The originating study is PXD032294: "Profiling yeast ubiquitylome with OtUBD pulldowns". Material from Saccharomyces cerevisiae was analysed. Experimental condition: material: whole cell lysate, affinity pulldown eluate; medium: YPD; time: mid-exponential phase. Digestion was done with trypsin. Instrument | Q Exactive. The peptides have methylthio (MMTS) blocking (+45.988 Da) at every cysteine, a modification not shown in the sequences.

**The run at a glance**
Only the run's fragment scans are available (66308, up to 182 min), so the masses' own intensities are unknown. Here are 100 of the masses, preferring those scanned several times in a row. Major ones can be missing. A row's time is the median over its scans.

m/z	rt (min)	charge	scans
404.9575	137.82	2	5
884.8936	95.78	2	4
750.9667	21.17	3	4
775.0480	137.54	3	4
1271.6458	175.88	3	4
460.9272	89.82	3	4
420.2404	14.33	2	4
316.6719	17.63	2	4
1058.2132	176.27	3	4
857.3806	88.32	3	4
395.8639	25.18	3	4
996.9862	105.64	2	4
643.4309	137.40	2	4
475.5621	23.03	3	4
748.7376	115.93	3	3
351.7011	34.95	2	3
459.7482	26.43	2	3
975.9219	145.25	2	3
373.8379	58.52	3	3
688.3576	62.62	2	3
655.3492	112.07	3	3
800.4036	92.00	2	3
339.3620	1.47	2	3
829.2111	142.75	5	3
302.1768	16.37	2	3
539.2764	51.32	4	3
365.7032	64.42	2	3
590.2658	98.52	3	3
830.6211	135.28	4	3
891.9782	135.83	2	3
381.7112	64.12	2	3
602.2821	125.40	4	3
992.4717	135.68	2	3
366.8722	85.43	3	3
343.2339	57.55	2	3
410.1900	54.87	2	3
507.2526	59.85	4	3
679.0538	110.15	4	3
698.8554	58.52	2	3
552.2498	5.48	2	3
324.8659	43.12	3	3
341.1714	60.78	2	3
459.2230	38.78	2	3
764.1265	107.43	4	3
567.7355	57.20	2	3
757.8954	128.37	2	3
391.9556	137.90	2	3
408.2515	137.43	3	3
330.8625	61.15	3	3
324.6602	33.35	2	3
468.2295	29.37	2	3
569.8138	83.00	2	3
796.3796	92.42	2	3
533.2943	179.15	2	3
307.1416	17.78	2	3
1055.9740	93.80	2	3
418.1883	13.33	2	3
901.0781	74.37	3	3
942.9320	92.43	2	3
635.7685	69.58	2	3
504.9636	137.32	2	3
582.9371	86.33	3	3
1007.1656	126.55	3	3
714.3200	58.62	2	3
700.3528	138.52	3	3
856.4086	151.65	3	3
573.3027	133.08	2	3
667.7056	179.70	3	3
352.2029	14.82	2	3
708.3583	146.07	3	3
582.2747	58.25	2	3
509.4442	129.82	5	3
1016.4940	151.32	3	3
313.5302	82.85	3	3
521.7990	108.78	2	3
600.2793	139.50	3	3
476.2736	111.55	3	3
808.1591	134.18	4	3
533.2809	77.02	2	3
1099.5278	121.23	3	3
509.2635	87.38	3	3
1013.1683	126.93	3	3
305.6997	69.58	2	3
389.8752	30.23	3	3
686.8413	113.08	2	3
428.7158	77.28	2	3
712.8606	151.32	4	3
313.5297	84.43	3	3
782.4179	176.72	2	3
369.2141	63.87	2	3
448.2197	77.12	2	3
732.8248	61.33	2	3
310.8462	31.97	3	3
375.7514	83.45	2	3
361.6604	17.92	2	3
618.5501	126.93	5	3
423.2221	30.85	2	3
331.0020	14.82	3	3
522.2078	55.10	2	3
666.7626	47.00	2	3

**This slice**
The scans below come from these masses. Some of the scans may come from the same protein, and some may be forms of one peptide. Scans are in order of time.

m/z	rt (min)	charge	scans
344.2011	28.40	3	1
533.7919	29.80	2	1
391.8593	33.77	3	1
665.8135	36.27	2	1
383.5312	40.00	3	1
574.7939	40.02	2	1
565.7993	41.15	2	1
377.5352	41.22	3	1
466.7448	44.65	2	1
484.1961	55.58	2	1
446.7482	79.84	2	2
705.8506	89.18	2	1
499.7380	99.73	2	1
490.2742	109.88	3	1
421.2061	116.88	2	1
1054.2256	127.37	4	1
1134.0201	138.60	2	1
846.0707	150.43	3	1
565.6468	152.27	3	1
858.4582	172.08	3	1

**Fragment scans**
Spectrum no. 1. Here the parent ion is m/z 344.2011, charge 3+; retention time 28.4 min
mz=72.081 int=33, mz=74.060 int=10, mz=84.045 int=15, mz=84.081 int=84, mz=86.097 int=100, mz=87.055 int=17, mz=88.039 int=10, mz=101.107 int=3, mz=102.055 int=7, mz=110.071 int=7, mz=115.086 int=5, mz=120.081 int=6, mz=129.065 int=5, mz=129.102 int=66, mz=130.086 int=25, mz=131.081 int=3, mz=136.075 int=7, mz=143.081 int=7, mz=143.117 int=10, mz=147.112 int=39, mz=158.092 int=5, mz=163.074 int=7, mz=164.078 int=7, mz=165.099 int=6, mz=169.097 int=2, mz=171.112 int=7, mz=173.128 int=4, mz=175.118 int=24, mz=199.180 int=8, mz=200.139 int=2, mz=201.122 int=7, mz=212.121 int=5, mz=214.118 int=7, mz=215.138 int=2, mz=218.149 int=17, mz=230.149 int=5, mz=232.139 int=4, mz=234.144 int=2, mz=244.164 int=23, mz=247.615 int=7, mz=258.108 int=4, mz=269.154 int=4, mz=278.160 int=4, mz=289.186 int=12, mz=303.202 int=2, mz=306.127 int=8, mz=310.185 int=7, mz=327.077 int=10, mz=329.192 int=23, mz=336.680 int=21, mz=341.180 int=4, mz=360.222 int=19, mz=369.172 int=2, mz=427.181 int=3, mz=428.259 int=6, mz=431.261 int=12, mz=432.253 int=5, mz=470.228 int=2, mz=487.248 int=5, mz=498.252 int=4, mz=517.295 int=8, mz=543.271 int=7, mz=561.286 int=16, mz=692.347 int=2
Annotation: y1 +K 147.112 | y1 2+ 74.060 | y2 +A 218.149 | y3 +A 289.186 | y4 +A 360.222 | y5 +A 431.261 | b2 +TK 230.149 | b4 +EQ 487.248 | y1-H2O 129.102 | y1-NH3 130.086 | y2-H2O 200.139 | y2-NH3 201.122 | b3-H2O 341.180 | int AAA 214.118 | immonium E-H2O 84.045 | immonium K-NH3 84.081 | immonium L/I 86.097 | immonium K 101.107 | immonium E 102.055
First choice: TKEQLAAAAK - 99%
Source protein: Flap endonuclease 1 (RAD27, P26793)

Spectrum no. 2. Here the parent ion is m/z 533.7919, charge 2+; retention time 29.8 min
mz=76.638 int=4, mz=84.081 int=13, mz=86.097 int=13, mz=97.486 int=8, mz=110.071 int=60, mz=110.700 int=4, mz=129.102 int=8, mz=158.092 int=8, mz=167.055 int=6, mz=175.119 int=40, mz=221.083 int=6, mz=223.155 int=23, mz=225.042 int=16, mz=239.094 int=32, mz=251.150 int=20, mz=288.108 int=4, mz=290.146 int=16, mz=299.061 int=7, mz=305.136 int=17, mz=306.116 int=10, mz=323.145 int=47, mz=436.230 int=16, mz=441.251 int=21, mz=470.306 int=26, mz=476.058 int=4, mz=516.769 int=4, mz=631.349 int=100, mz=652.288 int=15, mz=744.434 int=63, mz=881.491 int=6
Annotation: y1 +R 175.119 | y6 631.349 | y7 +I 744.434 | y8 +H 881.491 | y8 2+ 441.251 | b3 +NAH 323.145 | b4 +I 436.230 | b3-H2O 305.136 | b3-NH3 306.116 | a2 158.092 | int HI-CO 223.155 | int HI 251.150 | immonium L/I 86.097 | immonium H 110.071
First choice: NAHIVGATQR - 90%
Source protein: Translation initiation factor eIF2 assembly protein (CDC123, Q05791)

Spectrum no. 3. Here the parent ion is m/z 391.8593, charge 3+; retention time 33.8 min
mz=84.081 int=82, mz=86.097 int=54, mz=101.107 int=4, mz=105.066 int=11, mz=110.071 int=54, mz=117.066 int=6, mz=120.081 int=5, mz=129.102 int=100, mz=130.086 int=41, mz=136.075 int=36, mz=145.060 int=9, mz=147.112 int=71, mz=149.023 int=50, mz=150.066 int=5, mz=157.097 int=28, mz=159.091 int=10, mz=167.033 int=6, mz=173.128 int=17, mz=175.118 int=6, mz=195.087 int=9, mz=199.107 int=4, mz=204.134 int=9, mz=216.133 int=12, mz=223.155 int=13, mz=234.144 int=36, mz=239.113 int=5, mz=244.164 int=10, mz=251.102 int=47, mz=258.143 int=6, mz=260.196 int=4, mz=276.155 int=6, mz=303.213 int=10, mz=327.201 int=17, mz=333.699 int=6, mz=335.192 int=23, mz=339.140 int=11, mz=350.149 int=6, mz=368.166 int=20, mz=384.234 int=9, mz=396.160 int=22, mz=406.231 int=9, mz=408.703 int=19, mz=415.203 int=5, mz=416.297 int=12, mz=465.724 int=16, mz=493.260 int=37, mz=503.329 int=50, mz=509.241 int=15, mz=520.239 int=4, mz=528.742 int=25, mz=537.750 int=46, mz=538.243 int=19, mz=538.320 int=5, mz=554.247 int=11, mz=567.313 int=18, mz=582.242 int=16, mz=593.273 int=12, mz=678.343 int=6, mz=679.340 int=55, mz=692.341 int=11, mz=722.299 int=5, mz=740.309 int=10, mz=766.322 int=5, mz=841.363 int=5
Annotation: y1 +K 147.112 | y2 +S 234.144 | y3 +T 335.192 | y4 +A 406.231 | y5 +S 493.260 | y6 +W 679.340 | y7 2+ +H 408.703 | y9 2+ +GG 465.724 | y10 2+ +S 509.241 | y11 2+ +G 537.750 | b2 +VG 157.097 | y1-NH3 130.086 | y11-H2O 2+ 528.742 | b6-H2O 2+ 239.113 | a2 129.102 | a3 216.133 | int GS-CO 117.066 | int GS 145.060 | int GH 195.087 | int SGGH 339.140 | immonium K-NH3 84.081 | immonium K 101.107 | immonium H 110.071 | immonium W 159.091
First choice: VGSGGHWSATSK - 99%
Source protein: Phosphatidylethanolamine N-methyltransferase (CHO2, P05374)

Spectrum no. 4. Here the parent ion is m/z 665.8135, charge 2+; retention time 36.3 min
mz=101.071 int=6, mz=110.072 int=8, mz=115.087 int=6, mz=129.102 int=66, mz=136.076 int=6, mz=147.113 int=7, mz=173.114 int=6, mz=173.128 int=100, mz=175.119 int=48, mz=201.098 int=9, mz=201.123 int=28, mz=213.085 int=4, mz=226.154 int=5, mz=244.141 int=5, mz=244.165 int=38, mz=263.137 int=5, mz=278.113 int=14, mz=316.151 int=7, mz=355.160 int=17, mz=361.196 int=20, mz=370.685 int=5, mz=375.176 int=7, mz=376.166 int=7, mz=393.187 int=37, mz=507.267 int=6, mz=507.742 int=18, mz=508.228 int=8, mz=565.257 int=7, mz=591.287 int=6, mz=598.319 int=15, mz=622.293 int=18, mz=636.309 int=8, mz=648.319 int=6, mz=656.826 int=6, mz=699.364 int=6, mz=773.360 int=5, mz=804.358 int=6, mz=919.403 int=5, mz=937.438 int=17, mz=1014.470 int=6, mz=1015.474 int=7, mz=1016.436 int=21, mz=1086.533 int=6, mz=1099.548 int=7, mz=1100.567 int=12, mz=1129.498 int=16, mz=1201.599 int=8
Annotation: no assignments
First choice: no peptide assigned

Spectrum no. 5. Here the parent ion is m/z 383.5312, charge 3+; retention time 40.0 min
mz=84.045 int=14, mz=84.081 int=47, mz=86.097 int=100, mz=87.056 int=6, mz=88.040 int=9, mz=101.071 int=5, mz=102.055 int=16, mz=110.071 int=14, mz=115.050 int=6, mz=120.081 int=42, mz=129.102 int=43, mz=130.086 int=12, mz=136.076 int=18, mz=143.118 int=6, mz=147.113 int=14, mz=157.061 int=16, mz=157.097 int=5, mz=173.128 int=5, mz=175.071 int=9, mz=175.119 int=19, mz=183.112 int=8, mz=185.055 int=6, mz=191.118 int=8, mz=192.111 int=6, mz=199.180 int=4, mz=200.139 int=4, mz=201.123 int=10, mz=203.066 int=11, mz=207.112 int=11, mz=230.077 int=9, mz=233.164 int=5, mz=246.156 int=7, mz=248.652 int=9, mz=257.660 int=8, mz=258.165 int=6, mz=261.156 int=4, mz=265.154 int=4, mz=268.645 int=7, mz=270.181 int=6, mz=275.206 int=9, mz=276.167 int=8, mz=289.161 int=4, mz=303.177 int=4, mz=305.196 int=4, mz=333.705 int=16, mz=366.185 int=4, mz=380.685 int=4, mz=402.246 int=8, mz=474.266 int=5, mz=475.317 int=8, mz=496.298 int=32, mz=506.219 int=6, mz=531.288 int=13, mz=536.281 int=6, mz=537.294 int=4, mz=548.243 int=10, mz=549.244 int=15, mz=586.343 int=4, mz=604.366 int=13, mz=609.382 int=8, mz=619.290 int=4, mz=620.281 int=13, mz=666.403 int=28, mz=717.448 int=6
Annotation: y1 +K 147.113 | y2 +K 275.206 | y4 +SI 475.317 | y5 +E 604.366 | y6 +I 717.448 | b2 +SD 203.066 | y1-H2O 129.102 | y1-NH3 130.086 | b2-H2O 185.055 | a2 175.071 | immonium E-H2O 84.045 | immonium K-NH3 84.081 | immonium L/I 86.097 | immonium N 87.056 | immonium D 88.040 | immonium E 102.055
First choice: SDDNIESIKK - 99%
Source protein: Uridylate kinase (URA6, P15700)

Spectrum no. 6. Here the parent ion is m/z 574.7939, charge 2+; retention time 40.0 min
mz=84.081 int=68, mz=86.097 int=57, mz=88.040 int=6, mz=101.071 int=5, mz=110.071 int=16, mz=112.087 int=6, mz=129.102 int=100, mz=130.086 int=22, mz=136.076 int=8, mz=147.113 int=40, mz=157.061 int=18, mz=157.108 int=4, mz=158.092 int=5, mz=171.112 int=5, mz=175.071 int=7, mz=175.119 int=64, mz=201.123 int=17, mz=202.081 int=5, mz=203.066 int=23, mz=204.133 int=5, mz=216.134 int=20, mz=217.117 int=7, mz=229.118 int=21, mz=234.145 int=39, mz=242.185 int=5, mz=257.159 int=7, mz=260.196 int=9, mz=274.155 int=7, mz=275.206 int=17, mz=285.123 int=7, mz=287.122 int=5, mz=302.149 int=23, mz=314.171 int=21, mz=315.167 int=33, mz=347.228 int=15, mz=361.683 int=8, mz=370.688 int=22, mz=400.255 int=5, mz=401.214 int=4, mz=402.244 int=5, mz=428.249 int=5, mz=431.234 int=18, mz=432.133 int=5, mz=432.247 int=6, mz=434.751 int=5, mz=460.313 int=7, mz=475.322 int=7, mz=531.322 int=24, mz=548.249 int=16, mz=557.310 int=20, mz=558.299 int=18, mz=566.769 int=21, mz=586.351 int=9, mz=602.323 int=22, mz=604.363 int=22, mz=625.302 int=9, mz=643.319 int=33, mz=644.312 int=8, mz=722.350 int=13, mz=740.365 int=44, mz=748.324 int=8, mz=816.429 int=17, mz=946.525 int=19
Same neutral mass as scan 5, in a different charge state and at about the same time. The peaks in common include scan 5's b2, y1, y2, y4 and y5.
Annotation: y1 +K 147.113 | y2 +K 275.206 | y4 +SI 475.322 | y5 +E 604.363 | y8 +DNI 946.525 | b2 +SD 203.066 | b4 +DN 432.133 | y1-H2O 129.102 | y1-NH3 130.086 | y5-H2O 586.351 | a2 175.071 | immonium K-NH3 84.081 | immonium L/I 86.097 | immonium D 88.040
First choice: SDDNIESIKK - 99%
Source protein: Uridylate kinase (URA6, P15700)

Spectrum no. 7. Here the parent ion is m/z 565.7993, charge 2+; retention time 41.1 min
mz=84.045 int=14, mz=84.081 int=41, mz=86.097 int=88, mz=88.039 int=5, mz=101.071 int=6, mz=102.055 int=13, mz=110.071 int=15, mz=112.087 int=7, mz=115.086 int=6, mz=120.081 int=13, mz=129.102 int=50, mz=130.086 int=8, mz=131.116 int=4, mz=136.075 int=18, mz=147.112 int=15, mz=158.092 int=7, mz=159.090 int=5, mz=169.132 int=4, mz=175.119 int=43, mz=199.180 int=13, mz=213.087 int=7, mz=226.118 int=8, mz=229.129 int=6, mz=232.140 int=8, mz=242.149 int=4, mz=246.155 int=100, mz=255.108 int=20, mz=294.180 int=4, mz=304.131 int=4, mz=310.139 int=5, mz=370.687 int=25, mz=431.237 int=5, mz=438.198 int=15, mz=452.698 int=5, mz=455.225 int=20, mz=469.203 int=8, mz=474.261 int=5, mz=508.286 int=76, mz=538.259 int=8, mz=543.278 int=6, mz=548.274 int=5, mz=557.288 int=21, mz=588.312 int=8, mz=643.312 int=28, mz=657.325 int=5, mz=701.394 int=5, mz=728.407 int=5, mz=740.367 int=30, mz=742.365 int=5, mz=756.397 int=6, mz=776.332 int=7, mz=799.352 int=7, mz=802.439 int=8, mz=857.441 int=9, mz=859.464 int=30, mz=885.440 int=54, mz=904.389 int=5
Annotation: y1 +R 175.119 | y2 +A 246.155 | y4 +VE 474.261 | y5 +N 588.312 | y6 +I 701.394 | y7 +T 802.439 | y8 +G 859.464 | y9 2+ +R 508.286 | b5 543.278 | b6 +N 657.325 | b7 +V 756.397 | b8 +E 885.440 | y1-NH3 158.092 | y2-NH3 229.129 | b2-NH3 255.108 | a1 88.039 | a7 728.407 | a8 857.441 | precursor-NH3 2+ 557.288 | immonium E-H2O 84.045 | immonium L/I 86.097 | immonium E 102.055 | immonium R-NH3 112.087
First choice: DRGTINVEAR - 99%
Source protein: Phosphatidylethanolamine N-methyltransferase (CHO2, P05374)

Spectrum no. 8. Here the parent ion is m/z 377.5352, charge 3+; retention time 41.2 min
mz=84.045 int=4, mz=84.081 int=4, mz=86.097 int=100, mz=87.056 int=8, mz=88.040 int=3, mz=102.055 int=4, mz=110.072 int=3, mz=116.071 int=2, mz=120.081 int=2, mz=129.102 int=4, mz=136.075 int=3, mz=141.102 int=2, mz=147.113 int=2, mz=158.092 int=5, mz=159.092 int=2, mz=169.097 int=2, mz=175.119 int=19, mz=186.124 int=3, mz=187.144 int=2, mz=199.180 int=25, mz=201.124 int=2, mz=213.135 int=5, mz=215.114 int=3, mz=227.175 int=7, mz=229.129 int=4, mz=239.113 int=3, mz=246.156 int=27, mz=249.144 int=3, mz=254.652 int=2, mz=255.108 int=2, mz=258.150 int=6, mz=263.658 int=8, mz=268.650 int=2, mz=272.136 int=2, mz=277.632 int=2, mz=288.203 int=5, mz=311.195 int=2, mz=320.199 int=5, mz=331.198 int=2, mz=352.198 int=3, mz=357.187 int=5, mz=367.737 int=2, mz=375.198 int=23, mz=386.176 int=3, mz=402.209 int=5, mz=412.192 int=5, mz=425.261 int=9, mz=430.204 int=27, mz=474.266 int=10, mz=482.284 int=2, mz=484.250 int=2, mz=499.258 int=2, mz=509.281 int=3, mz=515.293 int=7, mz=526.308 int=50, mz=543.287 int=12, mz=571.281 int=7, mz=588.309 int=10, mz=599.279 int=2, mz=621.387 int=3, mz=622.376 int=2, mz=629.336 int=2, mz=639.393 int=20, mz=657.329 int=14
The same neutral mass as scan 7, at another charge and at about the same time. The peaks in common include that scan's b5, b6, y1, y2, y4 and y5.
Annotation: y1 +R 175.119 | y2 +A 246.156 | y3 +E 375.198 | y4 +V 474.266 | y5 +N 588.309 | b2 +DR 272.136 | b4 +GT 430.204 | b5 +I 543.287 | b6 +N 657.329 | y1-NH3 158.092 | y2-NH3 229.129 | y3-H2O 357.187 | y5-NH3 571.281 | b2-NH3 255.108 | b4-H2O 412.192 | a1 88.040 | a4 402.209 | a5 515.293 | a6 629.336 | immonium E-H2O 84.045 | immonium L/I 86.097 | immonium N 87.056 | immonium E 102.055
First choice: DRGTINVEAR - 99%
Source protein: Phosphatidylethanolamine N-methyltransferase (CHO2, P05374)

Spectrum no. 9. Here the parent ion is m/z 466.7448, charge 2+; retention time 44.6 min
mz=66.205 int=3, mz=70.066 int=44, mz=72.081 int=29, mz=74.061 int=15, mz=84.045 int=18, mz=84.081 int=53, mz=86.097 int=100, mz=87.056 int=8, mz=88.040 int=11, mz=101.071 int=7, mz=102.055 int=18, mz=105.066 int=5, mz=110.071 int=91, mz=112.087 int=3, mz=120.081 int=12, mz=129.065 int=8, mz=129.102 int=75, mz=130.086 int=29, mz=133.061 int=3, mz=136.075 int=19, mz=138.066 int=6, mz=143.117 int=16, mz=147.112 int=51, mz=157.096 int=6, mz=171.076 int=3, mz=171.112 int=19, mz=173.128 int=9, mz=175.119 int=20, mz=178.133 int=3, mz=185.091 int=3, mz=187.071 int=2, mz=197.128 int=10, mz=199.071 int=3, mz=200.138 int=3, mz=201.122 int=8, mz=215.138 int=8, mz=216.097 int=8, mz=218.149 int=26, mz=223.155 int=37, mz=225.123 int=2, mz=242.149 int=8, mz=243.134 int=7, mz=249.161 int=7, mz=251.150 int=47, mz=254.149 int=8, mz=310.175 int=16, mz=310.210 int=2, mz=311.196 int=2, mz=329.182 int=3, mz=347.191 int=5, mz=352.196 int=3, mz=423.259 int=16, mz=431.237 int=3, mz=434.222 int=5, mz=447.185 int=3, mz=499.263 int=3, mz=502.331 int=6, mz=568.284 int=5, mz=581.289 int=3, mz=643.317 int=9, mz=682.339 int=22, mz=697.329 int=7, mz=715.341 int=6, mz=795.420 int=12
Annotation: y1 +K 147.112 | y2 +A 218.149 | y3 +E 347.191 | y4 +S 434.222 | y5 +F 581.289 | y6 +T 682.339 | y7 +L 795.420 | b2 +HL 251.150 | b3 +T 352.196 | b4 +F 499.263 | b6 +SE 715.341 | y1-H2O 129.102 | y1-NH3 130.086 | y2-H2O 200.138 | y2-NH3 201.122 | y3-H2O 329.182 | b5-H2O 568.284 | b6-H2O 697.329 | a2 223.155 | int LT-H2O 197.128 | int LT 215.138 | immonium T 74.061 | immonium E-H2O 84.045 | immonium K-NH3 84.081 | immonium L/I 86.097 | immonium E 102.055 | immonium H 110.071 | immonium F 120.081
First choice: HLTFSEAK - 99%
Source protein: Flap endonuclease 1 (RAD27, P26793)

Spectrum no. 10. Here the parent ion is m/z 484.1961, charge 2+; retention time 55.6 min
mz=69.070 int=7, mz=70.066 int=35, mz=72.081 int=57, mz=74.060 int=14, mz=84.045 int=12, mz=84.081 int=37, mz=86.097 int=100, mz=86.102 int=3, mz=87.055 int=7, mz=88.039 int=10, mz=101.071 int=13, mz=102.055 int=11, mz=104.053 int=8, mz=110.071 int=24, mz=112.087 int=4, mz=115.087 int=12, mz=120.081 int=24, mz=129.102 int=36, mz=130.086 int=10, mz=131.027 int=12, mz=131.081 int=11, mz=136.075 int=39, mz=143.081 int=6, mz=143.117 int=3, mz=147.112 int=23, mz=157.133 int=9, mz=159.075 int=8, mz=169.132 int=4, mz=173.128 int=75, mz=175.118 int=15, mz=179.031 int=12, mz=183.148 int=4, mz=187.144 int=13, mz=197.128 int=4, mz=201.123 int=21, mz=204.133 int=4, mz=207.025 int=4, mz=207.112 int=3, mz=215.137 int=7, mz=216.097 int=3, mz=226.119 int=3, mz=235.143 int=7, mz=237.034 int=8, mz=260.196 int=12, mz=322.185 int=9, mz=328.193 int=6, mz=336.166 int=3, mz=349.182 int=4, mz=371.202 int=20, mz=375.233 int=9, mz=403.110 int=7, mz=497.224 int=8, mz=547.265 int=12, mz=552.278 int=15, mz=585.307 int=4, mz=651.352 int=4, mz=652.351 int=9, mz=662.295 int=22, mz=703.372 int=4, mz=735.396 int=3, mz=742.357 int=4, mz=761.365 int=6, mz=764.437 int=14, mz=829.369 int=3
Annotation: y1 +K 147.112 | y2 +I 260.196 | y5 +GDD 547.265 | y6 +D 662.295 | y7 +V 761.365 | b2 +GC 207.025 | y1-H2O 129.102 | y1-NH3 130.086 | b4-H2O 403.110 | a2 179.031 | immonium V 72.081 | immonium K-NH3 84.081 | immonium L/I 86.097 | immonium D 88.039
First choice: GCVDGDDIK - 99%
Source protein: Translation initiation factor eIF2 assembly protein (CDC123, Q05791)

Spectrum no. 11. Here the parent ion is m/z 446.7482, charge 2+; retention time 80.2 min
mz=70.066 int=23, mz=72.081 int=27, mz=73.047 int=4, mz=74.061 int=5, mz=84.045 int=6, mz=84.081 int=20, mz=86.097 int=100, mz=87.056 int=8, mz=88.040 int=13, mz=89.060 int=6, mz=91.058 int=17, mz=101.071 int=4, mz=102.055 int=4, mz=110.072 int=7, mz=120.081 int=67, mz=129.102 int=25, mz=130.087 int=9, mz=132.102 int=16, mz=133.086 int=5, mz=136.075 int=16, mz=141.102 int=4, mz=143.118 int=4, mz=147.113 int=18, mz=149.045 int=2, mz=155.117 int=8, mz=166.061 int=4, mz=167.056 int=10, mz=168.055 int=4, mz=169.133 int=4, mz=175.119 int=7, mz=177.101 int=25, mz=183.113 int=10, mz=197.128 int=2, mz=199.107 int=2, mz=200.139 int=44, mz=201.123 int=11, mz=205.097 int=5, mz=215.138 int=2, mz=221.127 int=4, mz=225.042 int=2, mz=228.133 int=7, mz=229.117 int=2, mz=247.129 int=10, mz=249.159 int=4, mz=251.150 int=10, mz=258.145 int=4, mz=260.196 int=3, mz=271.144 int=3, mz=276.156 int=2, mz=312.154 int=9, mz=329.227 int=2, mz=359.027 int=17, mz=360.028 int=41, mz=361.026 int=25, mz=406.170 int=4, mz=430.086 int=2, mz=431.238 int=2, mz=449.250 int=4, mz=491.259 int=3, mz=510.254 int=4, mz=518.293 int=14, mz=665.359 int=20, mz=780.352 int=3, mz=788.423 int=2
Annotation: y1 +K 147.113 | y2 +I 260.196 | y5 +GSN 518.293 | y6 +F 665.359 | b2 +NL 228.133 | y1-H2O 129.102 | y1-NH3 130.087 | a1 87.056 | a2 200.139 | int FGSN 406.170 | immonium K-NH3 84.081 | immonium L/I 86.097 | immonium F 120.081
First choice: NLFGSNIK - 90%
Source protein: Uncharacterized protein YGL159W (YGL159W, P53110)

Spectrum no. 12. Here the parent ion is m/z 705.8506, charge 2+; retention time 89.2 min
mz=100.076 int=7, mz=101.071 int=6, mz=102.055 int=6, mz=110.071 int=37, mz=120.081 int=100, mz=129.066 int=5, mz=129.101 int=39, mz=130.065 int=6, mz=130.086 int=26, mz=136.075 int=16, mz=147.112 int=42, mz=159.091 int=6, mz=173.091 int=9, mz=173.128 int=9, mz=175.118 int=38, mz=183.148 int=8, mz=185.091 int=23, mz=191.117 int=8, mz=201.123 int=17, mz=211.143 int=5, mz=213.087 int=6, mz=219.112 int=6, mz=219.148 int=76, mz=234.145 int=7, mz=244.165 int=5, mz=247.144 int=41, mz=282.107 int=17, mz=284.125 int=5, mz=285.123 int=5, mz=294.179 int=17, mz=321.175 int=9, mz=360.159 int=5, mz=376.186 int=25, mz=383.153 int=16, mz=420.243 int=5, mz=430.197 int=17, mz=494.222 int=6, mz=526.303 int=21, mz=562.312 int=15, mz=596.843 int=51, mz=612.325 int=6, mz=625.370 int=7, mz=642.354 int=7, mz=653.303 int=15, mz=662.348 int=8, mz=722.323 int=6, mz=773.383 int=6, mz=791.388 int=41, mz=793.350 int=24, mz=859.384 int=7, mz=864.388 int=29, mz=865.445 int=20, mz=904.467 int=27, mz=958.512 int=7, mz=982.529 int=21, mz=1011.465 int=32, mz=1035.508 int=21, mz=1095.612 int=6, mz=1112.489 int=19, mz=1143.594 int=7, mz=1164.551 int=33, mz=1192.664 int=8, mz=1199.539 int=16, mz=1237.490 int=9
Annotation: y1 +K 147.112 | y2 +S 234.145 | y3 +S 321.175 | y4 +V 420.243 | y6 +NQ 662.348 | y7 +E 791.388 | y8 +I 904.467 | y9 +M 1035.508 | y10 +E 1164.551 | b2 +FV 247.144 | b3 +E 376.186 | y1-H2O 129.101 | y1-NH3 130.086 | y7-H2O 773.383 | a2 219.148 | int VEM 360.159 | immonium Q 101.071 | immonium E 102.055 | immonium F 120.081
First choice: FVEMIENQVSSK - 99%
Source protein: Cytosolic Fe-S cluster assembly factor CFD1 (CFD1, P40558)

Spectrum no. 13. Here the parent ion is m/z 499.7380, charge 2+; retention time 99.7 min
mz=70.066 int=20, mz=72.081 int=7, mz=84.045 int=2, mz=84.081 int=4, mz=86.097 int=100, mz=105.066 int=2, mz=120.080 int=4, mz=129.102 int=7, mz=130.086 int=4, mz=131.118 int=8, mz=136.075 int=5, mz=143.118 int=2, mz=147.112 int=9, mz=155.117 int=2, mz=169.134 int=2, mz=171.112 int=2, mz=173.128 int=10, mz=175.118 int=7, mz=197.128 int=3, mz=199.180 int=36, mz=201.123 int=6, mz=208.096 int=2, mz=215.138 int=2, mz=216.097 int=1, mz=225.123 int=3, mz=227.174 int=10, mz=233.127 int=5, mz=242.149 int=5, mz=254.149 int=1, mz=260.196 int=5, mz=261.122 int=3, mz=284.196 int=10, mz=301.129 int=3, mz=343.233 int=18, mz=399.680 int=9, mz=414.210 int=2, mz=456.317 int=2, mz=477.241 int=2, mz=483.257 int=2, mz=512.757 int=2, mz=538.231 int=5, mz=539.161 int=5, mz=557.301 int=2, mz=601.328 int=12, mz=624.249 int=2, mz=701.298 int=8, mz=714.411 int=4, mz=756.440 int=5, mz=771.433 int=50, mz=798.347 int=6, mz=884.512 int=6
Annotation: y1 +K 147.112 | y2 +L 260.196 | y4 +CE 538.231 | y5 +Y 701.298 | y6 +P 798.347 | y6 2+ 399.680 | b2 +LS 201.123 | y1-H2O 129.102 | y1-NH3 130.086 | a2 173.128 | int PY-CO 233.127 | int PY 261.122 | int PYCE 539.161 | immonium P 70.066 | immonium E-H2O 84.045 | immonium K-NH3 84.081 | immonium L/I 86.097 | immonium Y 136.075
First choice: LSPYCELK - 99%
Source protein: Phosphatidylethanolamine N-methyltransferase (CHO2, P05374)

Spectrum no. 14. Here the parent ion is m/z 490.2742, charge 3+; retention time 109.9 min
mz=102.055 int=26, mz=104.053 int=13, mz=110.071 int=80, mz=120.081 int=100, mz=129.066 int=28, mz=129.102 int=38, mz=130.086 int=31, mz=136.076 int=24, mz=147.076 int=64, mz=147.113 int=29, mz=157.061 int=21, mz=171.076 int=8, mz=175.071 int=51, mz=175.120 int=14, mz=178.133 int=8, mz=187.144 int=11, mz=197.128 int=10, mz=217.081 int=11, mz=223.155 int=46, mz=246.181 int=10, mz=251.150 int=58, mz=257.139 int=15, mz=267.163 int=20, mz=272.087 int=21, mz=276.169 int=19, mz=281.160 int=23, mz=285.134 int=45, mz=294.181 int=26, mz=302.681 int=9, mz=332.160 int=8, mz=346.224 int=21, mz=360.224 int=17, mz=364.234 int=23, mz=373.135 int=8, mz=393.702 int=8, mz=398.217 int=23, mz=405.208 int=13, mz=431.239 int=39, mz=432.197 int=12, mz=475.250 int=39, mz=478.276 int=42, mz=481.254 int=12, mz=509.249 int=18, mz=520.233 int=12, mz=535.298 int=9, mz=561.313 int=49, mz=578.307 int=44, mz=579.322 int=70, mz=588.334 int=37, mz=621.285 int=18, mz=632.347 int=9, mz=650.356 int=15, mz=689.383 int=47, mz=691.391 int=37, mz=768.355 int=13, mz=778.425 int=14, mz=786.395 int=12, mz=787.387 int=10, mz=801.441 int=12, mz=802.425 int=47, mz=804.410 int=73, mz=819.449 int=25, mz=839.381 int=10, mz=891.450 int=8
Annotation: y1 +K 147.113 | y2 +F 294.181 | y3 +H 431.239 | y4 +F 578.307 | y5 +I 691.391 | y6 +Q 819.449 | b2 +HI 251.150 | b3 +L 364.234 | b4 +N 478.276 | b5 +T 579.322 | b6 +A 650.356 | b7 +Q 778.425 | y1-H2O 129.102 | y1-NH3 130.086 | y2-H2O 276.169 | y6-NH3 802.425 | b3-H2O 346.224 | b5-H2O 561.313 | b5-H2O 2+ 281.160 | b6-H2O 632.347 | a2 223.155 | int FH-CO 257.139 | int FH 285.134 | int IFH 398.217 | immonium H 110.071 | immonium F 120.081
First choice: HILNTAQIFHFK - 99%
Source protein: IMP-specific 5'-nucleotidase 1 (ISN1, Q99312)

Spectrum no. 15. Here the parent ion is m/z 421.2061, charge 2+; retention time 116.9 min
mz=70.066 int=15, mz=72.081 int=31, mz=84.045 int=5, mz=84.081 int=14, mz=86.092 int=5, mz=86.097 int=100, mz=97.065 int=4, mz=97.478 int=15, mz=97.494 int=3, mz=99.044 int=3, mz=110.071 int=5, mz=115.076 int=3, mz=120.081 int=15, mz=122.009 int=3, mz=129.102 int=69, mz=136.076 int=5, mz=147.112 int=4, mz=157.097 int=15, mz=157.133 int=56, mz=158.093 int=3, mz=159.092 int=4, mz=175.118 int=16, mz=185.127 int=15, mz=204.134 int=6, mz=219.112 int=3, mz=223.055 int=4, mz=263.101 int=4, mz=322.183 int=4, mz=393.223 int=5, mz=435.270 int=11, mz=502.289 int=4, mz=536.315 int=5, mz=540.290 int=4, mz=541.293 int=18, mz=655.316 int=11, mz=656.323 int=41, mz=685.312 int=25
Annotation: y1 +R 175.118 | y2 +F 322.183 | y3 +I 435.270 | y4 +T 536.315 | y5 +C 685.312 | b2 +GV 157.097 | y1-NH3 158.093 | a2 129.102 | immonium V 72.081 | immonium L/I 86.097 | immonium F 120.081
First choice: GVCTIFR - 99%
Source protein: Probable thioesterase YBR096W (YBR096W, P38256)

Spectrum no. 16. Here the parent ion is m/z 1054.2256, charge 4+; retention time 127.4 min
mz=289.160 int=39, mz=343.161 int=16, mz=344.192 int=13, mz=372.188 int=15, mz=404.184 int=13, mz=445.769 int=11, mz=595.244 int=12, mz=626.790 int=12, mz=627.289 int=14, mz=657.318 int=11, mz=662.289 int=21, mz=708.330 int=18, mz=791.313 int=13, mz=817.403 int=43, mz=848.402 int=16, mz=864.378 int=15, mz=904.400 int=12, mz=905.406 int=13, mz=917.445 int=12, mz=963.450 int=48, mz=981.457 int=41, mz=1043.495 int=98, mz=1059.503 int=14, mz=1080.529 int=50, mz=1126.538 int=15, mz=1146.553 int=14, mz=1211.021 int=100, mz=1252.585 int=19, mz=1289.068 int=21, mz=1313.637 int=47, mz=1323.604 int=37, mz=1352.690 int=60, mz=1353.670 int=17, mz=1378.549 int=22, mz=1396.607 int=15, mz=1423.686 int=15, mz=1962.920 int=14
Annotation: y7 817.403 | y9 +PE 1043.495 | y22 2+ 1211.021 | y24 2+ +GV 1289.068 | y26 2+ +SQ 1396.607 | b3 +NDI 343.161 | b5 +HD 595.244 | b6 +L 708.330 | b9 +SSV 981.457 | b10 +V 1080.529 | b12 +GD 1252.585 | b12 2+ 626.790 | b13 +A 1323.604 | b8-H2O 864.378 | b9-H2O 963.450 | int VSQG 372.188 | b12 2+ M+1 627.289
First choice: NDIHDLSSVVGDAVSQGVPDMDGQTTDSSKDPEPNSEDKK - 90%
Source protein: Uncharacterized endoplasmic reticulum membrane protein YJR015W (YJR015W, P47090)

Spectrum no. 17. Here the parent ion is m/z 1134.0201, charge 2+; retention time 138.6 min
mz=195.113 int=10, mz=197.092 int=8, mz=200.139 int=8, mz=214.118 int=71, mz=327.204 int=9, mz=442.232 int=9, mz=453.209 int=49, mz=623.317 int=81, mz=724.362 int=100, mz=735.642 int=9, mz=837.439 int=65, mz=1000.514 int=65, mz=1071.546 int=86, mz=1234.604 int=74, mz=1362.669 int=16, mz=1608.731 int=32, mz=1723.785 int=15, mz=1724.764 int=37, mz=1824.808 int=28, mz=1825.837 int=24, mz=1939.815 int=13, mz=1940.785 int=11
Annotation: no assignments
First choice: unknown

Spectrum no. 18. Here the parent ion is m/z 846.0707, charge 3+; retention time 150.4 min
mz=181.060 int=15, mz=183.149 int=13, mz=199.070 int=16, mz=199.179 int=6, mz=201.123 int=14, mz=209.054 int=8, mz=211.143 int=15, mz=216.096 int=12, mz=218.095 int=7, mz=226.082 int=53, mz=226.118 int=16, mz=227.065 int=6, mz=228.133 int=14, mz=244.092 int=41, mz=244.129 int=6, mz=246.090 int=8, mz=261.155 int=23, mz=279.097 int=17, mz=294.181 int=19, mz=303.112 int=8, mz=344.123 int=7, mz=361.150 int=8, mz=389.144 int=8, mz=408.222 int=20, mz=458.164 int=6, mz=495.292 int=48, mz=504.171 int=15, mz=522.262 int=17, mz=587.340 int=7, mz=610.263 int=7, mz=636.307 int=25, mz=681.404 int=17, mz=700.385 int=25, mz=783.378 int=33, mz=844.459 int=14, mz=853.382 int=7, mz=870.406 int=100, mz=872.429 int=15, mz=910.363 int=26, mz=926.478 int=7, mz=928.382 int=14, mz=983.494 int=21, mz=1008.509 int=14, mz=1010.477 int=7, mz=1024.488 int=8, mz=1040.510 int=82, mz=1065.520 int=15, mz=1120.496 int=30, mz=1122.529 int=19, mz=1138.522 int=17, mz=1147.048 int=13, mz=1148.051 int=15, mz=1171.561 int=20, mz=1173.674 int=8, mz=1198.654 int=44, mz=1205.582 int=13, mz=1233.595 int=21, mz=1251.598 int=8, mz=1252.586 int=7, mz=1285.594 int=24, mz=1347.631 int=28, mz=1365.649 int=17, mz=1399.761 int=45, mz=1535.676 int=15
Annotation: y2 +NK 261.155 | y3 +F 408.222 | y4 +N 522.262 | y5 +N 636.307 | y6 +F 783.378 | y7 +S 870.406 | y8 +L 983.494 | y9 +G 1040.510 | y10 +M 1171.561 | y11 +N 1285.594 | y16 2+ 926.478 | y18 2+ +DY 1065.520 | y19 2+ +Y 1147.048 | b2 +EN 244.092 | b7 928.382 | b9 +PL 1138.522 | b10 +I 1251.598 | b11 +N 1365.649 | y2-NH3 244.129 | y7-NH3 853.382 | b2-H2O 226.082 | b2-NH3 227.065 | b3-H2O 389.144 | b4-H2O 504.171 | b7-H2O 910.363 | b9-H2O 1120.496 | b10-H2O 1233.595 | b11-H2O 1347.631 | b13-H2O 1535.676 | a2 216.096 | int PL-CO 183.149 | int LS 201.123 | int PL 211.143 | int NM-CO 218.095 | int IN 228.133 | int NM 246.090 | int YD 279.097 | int NMG 303.112
First choice: ENYDYSRPLINMGLSFNNFNK - 99%
Source protein: Phosphatidylethanolamine N-methyltransferase (CHO2, P05374)

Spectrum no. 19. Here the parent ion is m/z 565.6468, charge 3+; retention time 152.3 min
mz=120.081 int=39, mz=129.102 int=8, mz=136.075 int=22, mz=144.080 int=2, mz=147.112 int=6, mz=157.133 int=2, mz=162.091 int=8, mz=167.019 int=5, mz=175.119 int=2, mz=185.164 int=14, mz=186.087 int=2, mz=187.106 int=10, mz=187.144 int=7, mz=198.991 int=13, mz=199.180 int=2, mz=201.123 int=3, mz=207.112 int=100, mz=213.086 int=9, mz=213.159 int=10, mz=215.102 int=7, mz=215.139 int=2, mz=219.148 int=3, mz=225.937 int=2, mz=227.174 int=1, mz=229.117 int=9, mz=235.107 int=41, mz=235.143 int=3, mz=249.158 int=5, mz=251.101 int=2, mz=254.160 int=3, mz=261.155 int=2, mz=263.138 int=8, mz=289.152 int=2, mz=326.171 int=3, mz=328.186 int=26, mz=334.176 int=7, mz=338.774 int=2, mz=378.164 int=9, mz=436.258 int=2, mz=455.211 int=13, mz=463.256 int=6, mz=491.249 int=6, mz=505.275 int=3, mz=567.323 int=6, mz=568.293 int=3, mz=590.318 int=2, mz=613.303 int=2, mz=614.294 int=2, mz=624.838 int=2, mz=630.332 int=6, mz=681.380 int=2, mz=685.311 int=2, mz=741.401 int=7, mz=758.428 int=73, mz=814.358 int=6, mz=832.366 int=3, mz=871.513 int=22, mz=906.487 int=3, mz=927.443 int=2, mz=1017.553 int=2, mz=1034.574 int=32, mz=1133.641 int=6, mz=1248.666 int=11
Annotation: y1 +K 147.112 | y2 +N 261.155 | y4 +PF 505.275 | y6 +PR 758.428 | y7 +I 871.513 | y7 2+ 436.258 | y9 +VY 1133.641 | y9 2+ 567.323 | y10 +D 1248.666 | y10 2+ 624.838 | y11 2+ +L 681.380 | b2 +SF 235.107 | b3 +V 334.176 | y1-H2O 129.102 | y6-NH3 741.401 | y8-NH3 1017.553 | a2 207.112 | int VL-CO 185.164 | int DV-CO 187.106 | int LD-CO 201.123 | int VL 213.159 | int DV 215.102 | int LD 229.117 | int VY-CO 235.143 | int PR 254.160 | int VY 263.138 | int VLD 328.186 | int DVY 378.164 | int LDVY 491.249 | immonium F 120.081 | immonium Y 136.075
First choice: SFVLDVYIPRPFNK - 99%
Source protein: Translation initiation factor eIF2 assembly protein (CDC123, Q05791)

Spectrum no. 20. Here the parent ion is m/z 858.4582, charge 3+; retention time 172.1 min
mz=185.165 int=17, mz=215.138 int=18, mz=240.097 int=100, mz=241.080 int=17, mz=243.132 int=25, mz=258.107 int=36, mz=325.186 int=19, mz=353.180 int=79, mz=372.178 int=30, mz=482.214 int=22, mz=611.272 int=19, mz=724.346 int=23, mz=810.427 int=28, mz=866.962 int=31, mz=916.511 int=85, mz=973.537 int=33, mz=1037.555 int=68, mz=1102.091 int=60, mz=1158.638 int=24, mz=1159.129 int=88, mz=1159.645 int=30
Annotation: y14 2+ 810.427 | y15 2+ +L 866.962 | y16 2+ +V 916.511 | y18 2+ +EI 1037.555 | y19 2+ +E 1102.091 | y20 2+ +L 1158.638 | b2 +EQ 258.107 | b2-H2O 240.097 | b2-NH3 241.080 | b3-H2O 353.180 | b5-H2O 611.272 | b6-H2O 724.346 | int LT 215.138 | int LE 243.132 | int LEE 372.178
First choice: EQLEEIVLTLQNTLESFAPSRR - 90%
Source protein: IMP-specific 5'-nucleotidase 1 (ISN1, Q99312)

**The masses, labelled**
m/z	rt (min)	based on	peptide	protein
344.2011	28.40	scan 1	TKEQLAAAAK	RAD27
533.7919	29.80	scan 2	NAHIVGATQR	CDC123
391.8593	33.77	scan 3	VGSGGHWSATSK	CHO2
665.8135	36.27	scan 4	unknown	-
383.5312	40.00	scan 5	SDDNIESIKK	URA6
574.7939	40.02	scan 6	SDDNIESIKK	URA6
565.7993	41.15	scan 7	DRGTINVEAR	CHO2
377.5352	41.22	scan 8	DRGTINVEAR	CHO2
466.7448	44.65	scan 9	HLTFSEAK	RAD27
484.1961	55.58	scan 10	GCVDGDDIK	CDC123
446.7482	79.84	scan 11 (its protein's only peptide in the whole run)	NLFGSNIK	YGL159W (rests on one peptide)
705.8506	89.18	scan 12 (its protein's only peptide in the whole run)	FVEMIENQVSSK	CFD1 (rests on one peptide)
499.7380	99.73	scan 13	LSPYCELK	CHO2
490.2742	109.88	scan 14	HILNTAQIFHFK	ISN1
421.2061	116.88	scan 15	GVCTIFR	YBR096W
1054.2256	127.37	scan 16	NDIHDLSSVVGDAVSQGVPDMDGQTTDSSKDPEPNSEDKK	YJR015W
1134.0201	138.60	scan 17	unknown	-
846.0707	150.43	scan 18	ENYDYSRPLINMGLSFNNFNK	CHO2
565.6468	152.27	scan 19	SFVLDVYIPRPFNK	CDC123
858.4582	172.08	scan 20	EQLEEIVLTLQNTLESFAPSRR	ISN1

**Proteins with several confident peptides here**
- Scans 1 and 9: 2 peptides of Flap endonuclease 1 (RAD27, P26793). These scans cover residues 191-198 and 353-362 of its 382 residues.
- Scans 2, 10 and 19: 3 peptides of Translation initiation factor eIF2 assembly protein (CDC123, Q05791). These scans cover residues 170-178, 204-213 and 248-261 of its 360 residues.
- Scans 3, 7, 8, 13 and 18: 4 peptides of Phosphatidylethanolamine N-methyltransferase (CHO2, P05374). These scans cover residues 18-27, 340-360, 651-658 and 708-719 of its 869 residues.
- Scans 14 and 20: 2 peptides of IMP-specific 5'-nucleotidase 1 (ISN1, Q99312). These scans cover residues 144-155 and 344-365 of its 450 residues.